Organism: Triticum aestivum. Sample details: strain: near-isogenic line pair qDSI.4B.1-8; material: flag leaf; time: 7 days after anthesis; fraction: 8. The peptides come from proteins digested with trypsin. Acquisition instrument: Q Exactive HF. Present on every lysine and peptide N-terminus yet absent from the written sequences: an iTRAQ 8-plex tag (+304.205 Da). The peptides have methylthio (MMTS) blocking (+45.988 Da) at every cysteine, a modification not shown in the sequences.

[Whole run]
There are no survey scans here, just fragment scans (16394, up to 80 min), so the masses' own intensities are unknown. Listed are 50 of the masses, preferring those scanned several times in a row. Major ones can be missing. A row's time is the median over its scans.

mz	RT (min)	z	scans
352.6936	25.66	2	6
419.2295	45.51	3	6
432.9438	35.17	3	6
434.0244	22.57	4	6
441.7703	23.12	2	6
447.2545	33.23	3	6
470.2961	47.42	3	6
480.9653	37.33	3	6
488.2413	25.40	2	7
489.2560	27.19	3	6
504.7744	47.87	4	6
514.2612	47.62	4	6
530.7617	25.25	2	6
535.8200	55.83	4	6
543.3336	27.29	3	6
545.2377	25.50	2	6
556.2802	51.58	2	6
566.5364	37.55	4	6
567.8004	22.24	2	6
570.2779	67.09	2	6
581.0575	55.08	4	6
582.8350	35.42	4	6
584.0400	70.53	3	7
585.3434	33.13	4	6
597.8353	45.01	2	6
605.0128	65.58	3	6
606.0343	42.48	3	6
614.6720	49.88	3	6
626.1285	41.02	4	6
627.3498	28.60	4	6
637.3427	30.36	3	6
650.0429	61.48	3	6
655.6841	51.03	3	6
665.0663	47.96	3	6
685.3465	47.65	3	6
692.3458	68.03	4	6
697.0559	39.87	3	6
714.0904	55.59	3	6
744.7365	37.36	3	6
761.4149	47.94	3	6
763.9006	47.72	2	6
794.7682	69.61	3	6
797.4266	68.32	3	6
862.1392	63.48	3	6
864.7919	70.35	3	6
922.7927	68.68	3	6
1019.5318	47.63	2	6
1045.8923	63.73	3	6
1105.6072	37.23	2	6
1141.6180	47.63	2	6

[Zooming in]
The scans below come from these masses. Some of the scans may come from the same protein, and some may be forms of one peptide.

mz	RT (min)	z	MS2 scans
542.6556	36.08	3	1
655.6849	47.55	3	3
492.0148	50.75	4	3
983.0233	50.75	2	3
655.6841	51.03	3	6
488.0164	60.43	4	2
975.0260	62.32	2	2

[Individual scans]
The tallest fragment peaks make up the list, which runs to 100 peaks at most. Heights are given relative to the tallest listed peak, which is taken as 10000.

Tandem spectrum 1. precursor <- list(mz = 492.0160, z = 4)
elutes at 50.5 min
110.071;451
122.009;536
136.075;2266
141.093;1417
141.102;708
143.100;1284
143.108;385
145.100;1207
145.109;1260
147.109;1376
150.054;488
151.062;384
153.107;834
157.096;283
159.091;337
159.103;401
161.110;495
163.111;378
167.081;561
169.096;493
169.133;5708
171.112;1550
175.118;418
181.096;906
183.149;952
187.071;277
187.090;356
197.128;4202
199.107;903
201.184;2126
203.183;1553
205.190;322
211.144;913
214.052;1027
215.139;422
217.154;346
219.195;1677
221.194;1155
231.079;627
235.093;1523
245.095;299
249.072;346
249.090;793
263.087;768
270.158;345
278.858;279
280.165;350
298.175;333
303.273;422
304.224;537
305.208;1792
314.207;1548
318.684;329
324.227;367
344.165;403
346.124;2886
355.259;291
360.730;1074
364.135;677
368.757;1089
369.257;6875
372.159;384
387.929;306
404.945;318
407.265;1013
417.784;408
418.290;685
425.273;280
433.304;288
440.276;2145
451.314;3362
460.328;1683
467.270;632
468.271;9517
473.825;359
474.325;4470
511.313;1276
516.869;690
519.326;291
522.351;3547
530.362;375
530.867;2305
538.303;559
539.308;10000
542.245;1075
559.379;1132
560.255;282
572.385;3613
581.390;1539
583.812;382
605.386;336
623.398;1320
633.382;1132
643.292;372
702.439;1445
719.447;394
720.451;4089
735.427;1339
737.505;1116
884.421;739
Fragment annotation: 539.31 b2; 468.27 b1; 720.45 y4; 522.35 y2; 451.31 y1; 346.12 internal PVC; 136.08 imm(Y); 440.28 a1; 305.21 cleaved tag; 702.44 y4-H2O; 735.43 b4; 623.40 y3; 511.31 a2; 360.73 y4(2+); 884.42 b5; 364.14 internal CIT; 605.39 y3-H2O; 433.30 y1-H2O; 560.26 internal PVCIT
Peptide: YAPVCITM[Oxidation]PTAK [0.99]
Source protein: Photosystem II 5 kDa protein, chloroplastic (CFC21_031040, A0A9R1JHT0)

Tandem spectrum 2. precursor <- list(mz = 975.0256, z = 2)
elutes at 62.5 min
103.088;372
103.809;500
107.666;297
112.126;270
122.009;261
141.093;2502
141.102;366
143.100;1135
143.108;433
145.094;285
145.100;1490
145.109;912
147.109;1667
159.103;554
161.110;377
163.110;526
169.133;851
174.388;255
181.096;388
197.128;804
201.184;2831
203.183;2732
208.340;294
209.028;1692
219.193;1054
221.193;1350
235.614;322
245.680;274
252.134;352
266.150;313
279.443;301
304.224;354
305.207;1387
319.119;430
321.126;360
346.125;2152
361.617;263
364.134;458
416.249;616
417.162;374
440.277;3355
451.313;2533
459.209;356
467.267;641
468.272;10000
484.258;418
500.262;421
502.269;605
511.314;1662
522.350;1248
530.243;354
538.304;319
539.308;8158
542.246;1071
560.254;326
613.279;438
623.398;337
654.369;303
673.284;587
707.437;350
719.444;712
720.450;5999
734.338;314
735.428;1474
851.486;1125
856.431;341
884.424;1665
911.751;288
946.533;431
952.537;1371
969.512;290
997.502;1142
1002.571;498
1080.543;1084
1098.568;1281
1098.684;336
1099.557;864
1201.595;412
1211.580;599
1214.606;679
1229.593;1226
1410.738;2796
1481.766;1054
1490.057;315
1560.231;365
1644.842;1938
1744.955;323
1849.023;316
Compared with scan 1, the neutral mass is about 16.00 Da lighter. The peaks in common include that scan's b1, b2, b4, b5, y1, y2, y3 and y4.
Fragment annotation: 468.27 b1; 539.31 b2; 720.45 y4; 440.28 a1; 1410.74 y10; 451.31 y1; 346.13 internal PVC; 884.42 b5; 511.31 a2; 735.43 b4; 952.54 y6; 522.35 y2; 1229.59 b8; 997.50 b6; 851.49 y5; 1080.54 b7-H2O; 1481.77 y11; 169.13 internal PV-CO; 197.13 internal PV; 1214.61 y8; 1211.58 b8-H2O; 364.13 internal CIT; 1201.60 a8; 417.16 internal APVC; 707.44 a4; 856.43 a5; 623.40 y3; 560.25 internal PVCIT; 969.51 a6
Peptide: YAPVCITMPTAK [0.99]
Source protein: Photosystem II 5 kDa protein, chloroplastic (CFC21_031040, A0A9R1JHT0)

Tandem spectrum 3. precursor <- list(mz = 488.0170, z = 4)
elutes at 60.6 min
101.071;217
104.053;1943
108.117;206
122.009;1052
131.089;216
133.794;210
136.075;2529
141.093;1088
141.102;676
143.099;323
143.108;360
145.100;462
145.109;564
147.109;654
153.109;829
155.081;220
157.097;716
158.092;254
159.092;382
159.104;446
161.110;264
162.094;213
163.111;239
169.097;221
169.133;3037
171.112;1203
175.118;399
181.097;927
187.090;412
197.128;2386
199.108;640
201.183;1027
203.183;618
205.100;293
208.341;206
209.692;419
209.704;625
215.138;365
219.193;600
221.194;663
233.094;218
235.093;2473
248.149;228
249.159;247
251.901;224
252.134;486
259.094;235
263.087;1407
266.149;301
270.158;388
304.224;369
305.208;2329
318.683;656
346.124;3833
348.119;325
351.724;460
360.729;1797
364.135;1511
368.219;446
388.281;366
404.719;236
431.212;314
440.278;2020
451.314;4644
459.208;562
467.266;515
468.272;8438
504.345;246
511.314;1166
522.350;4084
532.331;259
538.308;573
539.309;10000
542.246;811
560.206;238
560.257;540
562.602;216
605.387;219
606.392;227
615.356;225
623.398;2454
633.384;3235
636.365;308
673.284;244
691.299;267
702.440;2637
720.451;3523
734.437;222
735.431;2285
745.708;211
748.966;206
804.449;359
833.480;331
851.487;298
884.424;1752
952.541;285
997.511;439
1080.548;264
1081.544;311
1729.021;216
Same neutral mass as scan 2, at another charge, but 2 min earlier. The peaks in common include scan 2's b5, b6, y1, y2, y3, y4, y5 and y6.
Fragment annotation: 539.31 b2; 468.27 b1; 451.31 y1; 522.35 y2; 346.12 internal PVC; 720.45 y4; 169.13 internal PV-CO; 702.44 y4-H2O; 136.08 imm(Y); 235.09 internal CI-CO; 623.40 y3; 197.13 internal PV; 305.21 cleaved tag; 735.43 b4; 440.28 a1; 104.05 imm(M); 360.73 y4(2+); 884.42 b5; 364.14 internal CIT; 263.09 internal CI; 171.11 internal PT-CO; 511.31 a2; 181.10 internal PT-H2O; 141.10 internal AP-CO; 199.11 internal PT; 459.21 internal PVCI; 560.26 internal PVCIT; 351.72 y4-H2O(2+); 997.51 b6; 215.14 internal IT; 833.48 y5-H2O; 1081.54 b7-H2O 13C; 636.37 b3; 851.49 y5; 205.10 internal TM-CO; 952.54 y6; 1080.55 b7-H2O; 169.10 internal AP; 605.39 y3-H2O; 233.09 internal TM
Peptide: YAPVCITMPTAK [0.99]
Source protein: Photosystem II 5 kDa protein, chloroplastic (CFC21_031040, A0A9R1JHT0)

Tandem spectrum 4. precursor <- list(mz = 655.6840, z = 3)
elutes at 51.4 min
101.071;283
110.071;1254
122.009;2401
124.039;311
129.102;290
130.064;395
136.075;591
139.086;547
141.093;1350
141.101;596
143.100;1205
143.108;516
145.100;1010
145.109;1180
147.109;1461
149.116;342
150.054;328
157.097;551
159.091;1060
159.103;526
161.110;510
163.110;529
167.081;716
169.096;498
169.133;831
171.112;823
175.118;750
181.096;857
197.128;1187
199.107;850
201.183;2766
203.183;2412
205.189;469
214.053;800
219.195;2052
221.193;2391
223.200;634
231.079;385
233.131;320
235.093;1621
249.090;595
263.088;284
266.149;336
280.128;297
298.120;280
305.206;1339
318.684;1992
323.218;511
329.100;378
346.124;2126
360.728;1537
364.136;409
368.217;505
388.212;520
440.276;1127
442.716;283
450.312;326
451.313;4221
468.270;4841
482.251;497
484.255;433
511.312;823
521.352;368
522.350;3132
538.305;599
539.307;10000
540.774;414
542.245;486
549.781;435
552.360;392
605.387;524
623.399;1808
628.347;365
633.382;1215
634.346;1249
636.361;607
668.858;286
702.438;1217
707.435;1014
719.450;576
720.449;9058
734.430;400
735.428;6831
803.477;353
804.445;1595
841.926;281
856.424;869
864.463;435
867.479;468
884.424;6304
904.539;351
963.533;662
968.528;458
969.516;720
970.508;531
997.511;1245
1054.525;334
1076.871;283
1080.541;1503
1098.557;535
The same neutral mass as scan 1, in a different charge state. Shared peaks include that scan's b2, b4, b5, y1, y2, y3, y4 and y4(2+).
Fragment annotation: 539.31 b2; 720.45 y4; 735.43 b4; 884.42 b5; 468.27 b1; 451.31 y1; 522.35 y2; 346.12 internal PVC; 623.40 y3; 235.09 internal CI-CO; 360.73 y4(2+); 1080.54 b7-H2O; 634.35 prec-CH4SO(3+); 997.51 b6; 702.44 y4-H2O; 197.13 internal PV; 440.28 a1; 707.44 a4; 856.42 a5; 181.10 internal PT-H2O; 199.11 internal PT; 169.13 internal PV-CO; 171.11 internal PT-CO; 511.31 a2; 969.52 a6; 636.36 b3; 141.10 internal AP-CO; 249.09 internal TM[Oxidation]; 136.08 imm(Y); 1098.56 b7; 605.39 y3-H2O; 169.10 internal AP; 867.48 y5; 968.53 y6; 364.14 internal CIT; 231.08 internal TM[Oxidation]-H2O; 263.09 internal CI
Peptide: YAPVCITM[Oxidation]PTAK [0.99]
Source protein: Photosystem II 5 kDa protein, chloroplastic (CFC21_031040, A0A9R1JHT0)

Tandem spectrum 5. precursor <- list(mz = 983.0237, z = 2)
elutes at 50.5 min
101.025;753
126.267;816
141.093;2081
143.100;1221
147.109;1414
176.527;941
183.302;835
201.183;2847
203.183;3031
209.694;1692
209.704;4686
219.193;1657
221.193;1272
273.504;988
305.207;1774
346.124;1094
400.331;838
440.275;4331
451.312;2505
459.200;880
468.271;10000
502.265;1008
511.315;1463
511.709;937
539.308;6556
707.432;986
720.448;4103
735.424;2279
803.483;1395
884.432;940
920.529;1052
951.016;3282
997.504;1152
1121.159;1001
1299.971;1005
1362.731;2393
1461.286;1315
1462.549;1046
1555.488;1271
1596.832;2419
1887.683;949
The same neutral mass as scan 1, in a different charge state and at about the same time. Recurring here: scan 1's b1, b2, b4, y1 and y4.
Fragment annotation: 468.27 b1; 539.31 b2; 440.28 a1; 720.45 y4; 951.02 prec-CH4SO(2+); 451.31 y1; 1362.73 y10-CH4SO; 735.42 b4; 305.21 cleaved tag; 511.32 a2; 803.48 y5-CH4SO; 997.50 b6; 346.12 internal PVC; 707.43 a4
Peptide: YAPVCITM[Oxidation]PTAK [0.99]
Source protein: Photosystem II 5 kDa protein, chloroplastic (CFC21_031040, A0A9R1JHT0)

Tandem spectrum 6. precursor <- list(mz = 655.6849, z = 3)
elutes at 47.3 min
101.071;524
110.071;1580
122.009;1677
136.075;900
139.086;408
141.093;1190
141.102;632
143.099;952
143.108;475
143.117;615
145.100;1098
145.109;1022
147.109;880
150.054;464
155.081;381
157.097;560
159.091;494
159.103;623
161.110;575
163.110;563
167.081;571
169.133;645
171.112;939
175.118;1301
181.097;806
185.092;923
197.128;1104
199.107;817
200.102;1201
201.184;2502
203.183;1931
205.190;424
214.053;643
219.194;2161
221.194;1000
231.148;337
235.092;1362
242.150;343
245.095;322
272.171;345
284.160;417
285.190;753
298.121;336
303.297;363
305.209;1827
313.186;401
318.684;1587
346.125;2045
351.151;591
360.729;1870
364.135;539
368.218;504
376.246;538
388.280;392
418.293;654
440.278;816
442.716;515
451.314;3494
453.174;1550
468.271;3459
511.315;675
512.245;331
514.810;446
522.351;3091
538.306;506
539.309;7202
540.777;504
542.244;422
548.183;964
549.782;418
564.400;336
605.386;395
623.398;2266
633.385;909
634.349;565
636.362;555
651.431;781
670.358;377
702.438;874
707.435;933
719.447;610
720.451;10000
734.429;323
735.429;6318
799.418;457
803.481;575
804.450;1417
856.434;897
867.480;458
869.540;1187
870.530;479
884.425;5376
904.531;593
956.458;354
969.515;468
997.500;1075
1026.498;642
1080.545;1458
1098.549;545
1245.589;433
The same neutral mass as scan 5, in a different charge state, but 3 min earlier. Shared peaks include that scan's b1, b2, b4, b6, y1 and y4.
Fragment annotation: 720.45 y4; 539.31 b2; 735.43 b4; 884.43 b5; 451.31 y1; 468.27 b1; 522.35 y2; 623.40 y3; 346.13 internal PVC; 360.73 y4(2+); 305.21 cleaved tag; 1080.55 b7-H2O; 197.13 internal PV; 997.50 b6; 171.11 internal PT-CO; 707.44 a4; 136.08 imm(Y); 856.43 a5; 702.44 y4-H2O; 199.11 internal PT; 440.28 a1; 181.10 internal PT-H2O; 511.32 a2; 169.13 internal PV-CO; 904.53 y6-CH4SO; 803.48 y5-CH4SO; 634.35 prec-CH4SO(3+); 636.36 b3; 1098.55 b7; 364.14 internal CIT; 969.52 a6; 867.48 y5; 1245.59 b8; 605.39 y3-H2O; 245.10 internal M[Oxidation]P
Peptide: YAPVCITM[Oxidation]PTAK [0.99]
Source protein: Photosystem II 5 kDa protein, chloroplastic (CFC21_031040, A0A9R1JHT0)

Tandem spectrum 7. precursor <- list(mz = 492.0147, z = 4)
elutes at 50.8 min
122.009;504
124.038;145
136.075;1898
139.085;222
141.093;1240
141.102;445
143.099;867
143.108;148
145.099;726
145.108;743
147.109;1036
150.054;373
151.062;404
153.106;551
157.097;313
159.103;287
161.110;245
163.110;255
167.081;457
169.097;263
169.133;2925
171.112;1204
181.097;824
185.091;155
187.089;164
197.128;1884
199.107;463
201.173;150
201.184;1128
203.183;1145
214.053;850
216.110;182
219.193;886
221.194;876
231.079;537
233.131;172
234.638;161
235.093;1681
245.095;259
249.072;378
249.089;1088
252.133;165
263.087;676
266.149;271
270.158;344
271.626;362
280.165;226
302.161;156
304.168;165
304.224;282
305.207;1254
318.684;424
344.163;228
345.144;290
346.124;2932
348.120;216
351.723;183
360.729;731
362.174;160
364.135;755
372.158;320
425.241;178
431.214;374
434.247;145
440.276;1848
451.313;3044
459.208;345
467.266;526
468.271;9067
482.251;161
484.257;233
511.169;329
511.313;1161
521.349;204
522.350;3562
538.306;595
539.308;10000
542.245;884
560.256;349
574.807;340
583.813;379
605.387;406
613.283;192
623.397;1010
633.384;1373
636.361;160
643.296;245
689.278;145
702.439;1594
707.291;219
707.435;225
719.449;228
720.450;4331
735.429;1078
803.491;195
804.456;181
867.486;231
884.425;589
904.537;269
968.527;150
The same neutral mass as scan 4, at another charge. Shared peaks include that scan's b5, y1, y2, y3, y4, y4(2+), y5 and y6.
Fragment annotation: 539.31 b2; 468.27 b1; 720.45 y4; 522.35 y2; 451.31 y1; 346.12 internal PVC; 169.13 internal PV-CO; 136.08 imm(Y); 197.13 internal PV; 440.28 a1; 235.09 internal CI-CO; 702.44 y4-H2O; 171.11 internal PT-CO; 511.31 a2; 249.09 internal TM[Oxidation]; 735.43 b4; 623.40 y3; 181.10 internal PT-H2O; 364.14 internal CIT; 360.73 y4(2+); 263.09 internal CI; 884.43 b5; 231.08 internal TM[Oxidation]-H2O; 199.11 internal PT; 141.10 internal AP-CO; 605.39 y3-H2O; 249.07 internal VC; 560.26 internal PVCIT; 459.21 internal PVCI; 511.17 internal CITM[Oxidation]; 904.54 y6-CH4SO; 169.10 internal AP; 245.10 internal M[Oxidation]P; 867.49 y5; 344.16 internal ITM[Oxidation]-H2O; 707.44 a4; 707.29 internal PVCITM[Oxidation]; 803.49 y5-CH4SO; 351.72 y4-H2O(2+); 425.24 y5-H2O(2+); 636.36 b3; 362.17 internal ITM[Oxidation]; 968.53 y6; 434.25 y5(2+)
Peptide: YAPVCITM[Oxidation]PTAK [0.99]
Source protein: Photosystem II 5 kDa protein, chloroplastic (CFC21_031040, A0A9R1JHT0)

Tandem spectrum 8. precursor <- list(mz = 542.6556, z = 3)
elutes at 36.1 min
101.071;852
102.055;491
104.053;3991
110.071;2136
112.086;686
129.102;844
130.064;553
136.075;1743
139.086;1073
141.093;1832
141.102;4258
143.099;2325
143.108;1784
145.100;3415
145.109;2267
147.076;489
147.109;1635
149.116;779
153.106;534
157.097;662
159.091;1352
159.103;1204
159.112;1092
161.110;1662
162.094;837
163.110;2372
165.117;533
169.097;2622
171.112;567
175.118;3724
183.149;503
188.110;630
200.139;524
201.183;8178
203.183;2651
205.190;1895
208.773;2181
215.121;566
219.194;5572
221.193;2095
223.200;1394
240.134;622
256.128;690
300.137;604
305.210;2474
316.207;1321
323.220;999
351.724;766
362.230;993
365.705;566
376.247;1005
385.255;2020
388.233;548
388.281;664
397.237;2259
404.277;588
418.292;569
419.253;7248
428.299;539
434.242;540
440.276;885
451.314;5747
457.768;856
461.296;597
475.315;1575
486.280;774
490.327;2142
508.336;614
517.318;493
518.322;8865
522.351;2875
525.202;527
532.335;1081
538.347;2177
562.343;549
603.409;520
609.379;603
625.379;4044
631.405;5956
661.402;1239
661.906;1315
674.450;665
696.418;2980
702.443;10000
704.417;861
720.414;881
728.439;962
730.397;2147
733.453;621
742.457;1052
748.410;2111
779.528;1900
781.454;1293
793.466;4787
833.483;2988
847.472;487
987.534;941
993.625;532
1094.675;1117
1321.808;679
Fragment annotation: 702.44 b4; 518.32 b2; 419.25 b1; 631.41 b3; 451.31 y1; 793.47 y5; 625.38 y3; 104.05 imm(M); 833.48 b5; 696.42 y4; 305.21 cleaved tag; 397.24 y5(2+); 538.35 y2; 490.33 a2; 256.13 internal PAS; 674.45 a4; 300.14 internal AMP; 388.23 y5-H2O(2+); 603.41 a3
Peptide: NVLAMPASSK [0.99]
Source protein: low-specificity L-threonine aldolase (CAMPLR22A2D_LOCUS3805, A0A7H4LKQ2)

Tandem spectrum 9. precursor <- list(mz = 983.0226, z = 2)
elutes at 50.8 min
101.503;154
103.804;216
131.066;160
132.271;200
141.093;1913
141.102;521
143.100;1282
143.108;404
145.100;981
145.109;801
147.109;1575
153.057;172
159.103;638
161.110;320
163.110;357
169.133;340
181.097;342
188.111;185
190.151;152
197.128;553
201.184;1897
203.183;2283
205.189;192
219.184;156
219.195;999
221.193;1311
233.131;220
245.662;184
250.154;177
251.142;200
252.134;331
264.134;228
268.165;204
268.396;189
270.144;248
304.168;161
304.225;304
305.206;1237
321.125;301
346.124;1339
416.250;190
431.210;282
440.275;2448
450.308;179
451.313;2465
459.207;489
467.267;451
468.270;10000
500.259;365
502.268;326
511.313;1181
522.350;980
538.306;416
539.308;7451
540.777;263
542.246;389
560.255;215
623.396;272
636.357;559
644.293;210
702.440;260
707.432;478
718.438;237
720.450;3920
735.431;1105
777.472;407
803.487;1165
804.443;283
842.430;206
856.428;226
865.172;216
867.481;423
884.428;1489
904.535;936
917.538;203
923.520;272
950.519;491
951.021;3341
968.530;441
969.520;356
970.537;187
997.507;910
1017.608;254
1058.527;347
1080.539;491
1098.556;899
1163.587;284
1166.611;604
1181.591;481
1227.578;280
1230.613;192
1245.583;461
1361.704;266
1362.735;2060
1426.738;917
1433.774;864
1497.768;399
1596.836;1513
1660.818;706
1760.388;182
Same neutral mass as scan 4, in a different charge state. Recurring here: scan 4's b6, b7, y1, y2, y3, y4, y5 and y6.
Fragment annotation: 468.27 b1; 539.31 b2; 720.45 y4; 951.02 prec-CH4SO(2+); 451.31 y1; 440.28 a1; 1362.74 y10-CH4SO; 884.43 b5; 346.12 internal PVC; 511.31 a2; 803.49 y5-CH4SO; 735.43 b4; 522.35 y2; 904.54 y6-CH4SO; 1426.74 y10; 997.51 b6; 1098.56 b7; 1433.77 y11-CH4SO; 1166.61 y8-CH4SO; 636.36 b3; 197.13 internal PV; 1080.54 b7-H2O; 950.52 y6-H2O; 459.21 internal PVCI; 1181.59 b8-CH4SO; 707.43 a4; 1245.58 b8; 968.53 y6; 867.48 y5; 1497.77 y11; 169.13 internal PV-CO; 252.13 internal PTA-H2O; 1227.58 b8-H2O; 623.40 y3; 702.44 y4-H2O; 270.14 internal PTA; 856.43 a5; 560.26 internal PVCIT; 268.17 internal APV; 1230.61 y8
Peptide: YAPVCITM[Oxidation]PTAK [0.99]
Source protein: Photosystem II 5 kDa protein, chloroplastic (CFC21_031040, A0A9R1JHT0)

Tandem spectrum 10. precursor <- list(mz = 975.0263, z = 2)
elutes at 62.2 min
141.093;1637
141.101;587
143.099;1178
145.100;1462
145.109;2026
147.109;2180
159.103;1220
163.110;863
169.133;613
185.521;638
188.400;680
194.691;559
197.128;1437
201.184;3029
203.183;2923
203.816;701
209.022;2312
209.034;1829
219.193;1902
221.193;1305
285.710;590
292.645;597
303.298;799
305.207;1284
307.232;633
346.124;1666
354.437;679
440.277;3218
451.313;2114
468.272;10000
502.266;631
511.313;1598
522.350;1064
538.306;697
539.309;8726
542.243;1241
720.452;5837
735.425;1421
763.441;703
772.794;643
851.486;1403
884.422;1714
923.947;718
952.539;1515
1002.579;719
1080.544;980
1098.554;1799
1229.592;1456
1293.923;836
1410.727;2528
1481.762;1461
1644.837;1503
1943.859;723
Same neutral mass as scan 3, in a different charge state, but 2 min later. Shared peaks include that scan's b2, b4, b5, y1, y2, y4, y5 and y6.
Fragment annotation: 468.27 b1; 539.31 b2; 720.45 y4; 440.28 a1; 1410.73 y10; 451.31 y1; 1098.55 b7; 884.42 b5; 346.12 internal PVC; 511.31 a2; 952.54 y6; 1481.76 y11; 1229.59 b8; 197.13 internal PV; 735.43 b4; 851.49 y5; 305.21 cleaved tag; 522.35 y2; 1080.54 b7-H2O; 169.13 internal PV-CO
Peptide: YAPVCITMPTAK [0.99]
Source protein: Photosystem II 5 kDa protein, chloroplastic (CFC21_031040, A0A9R1JHT0)

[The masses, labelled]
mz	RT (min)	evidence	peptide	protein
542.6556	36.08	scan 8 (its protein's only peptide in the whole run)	NVLAMPASSK	low-specificity L-threonine aldolase (A0A7H4LKQ2) (rests on one peptide)
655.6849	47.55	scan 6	YAPVCITM[Oxidation]PTAK	Photosystem II 5 kDa protein, chloroplastic (A0A9R1JHT0)
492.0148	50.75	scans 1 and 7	YAPVCITM[Oxidation]PTAK	Photosystem II 5 kDa protein, chloroplastic (A0A9R1JHT0)
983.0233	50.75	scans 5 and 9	YAPVCITM[Oxidation]PTAK	Photosystem II 5 kDa protein, chloroplastic (A0A9R1JHT0)
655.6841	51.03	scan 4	YAPVCITM[Oxidation]PTAK	Photosystem II 5 kDa protein, chloroplastic (A0A9R1JHT0)
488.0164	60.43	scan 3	YAPVCITMPTAK	Photosystem II 5 kDa protein, chloroplastic (A0A9R1JHT0)
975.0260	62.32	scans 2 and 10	YAPVCITMPTAK	Photosystem II 5 kDa protein, chloroplastic (A0A9R1JHT0)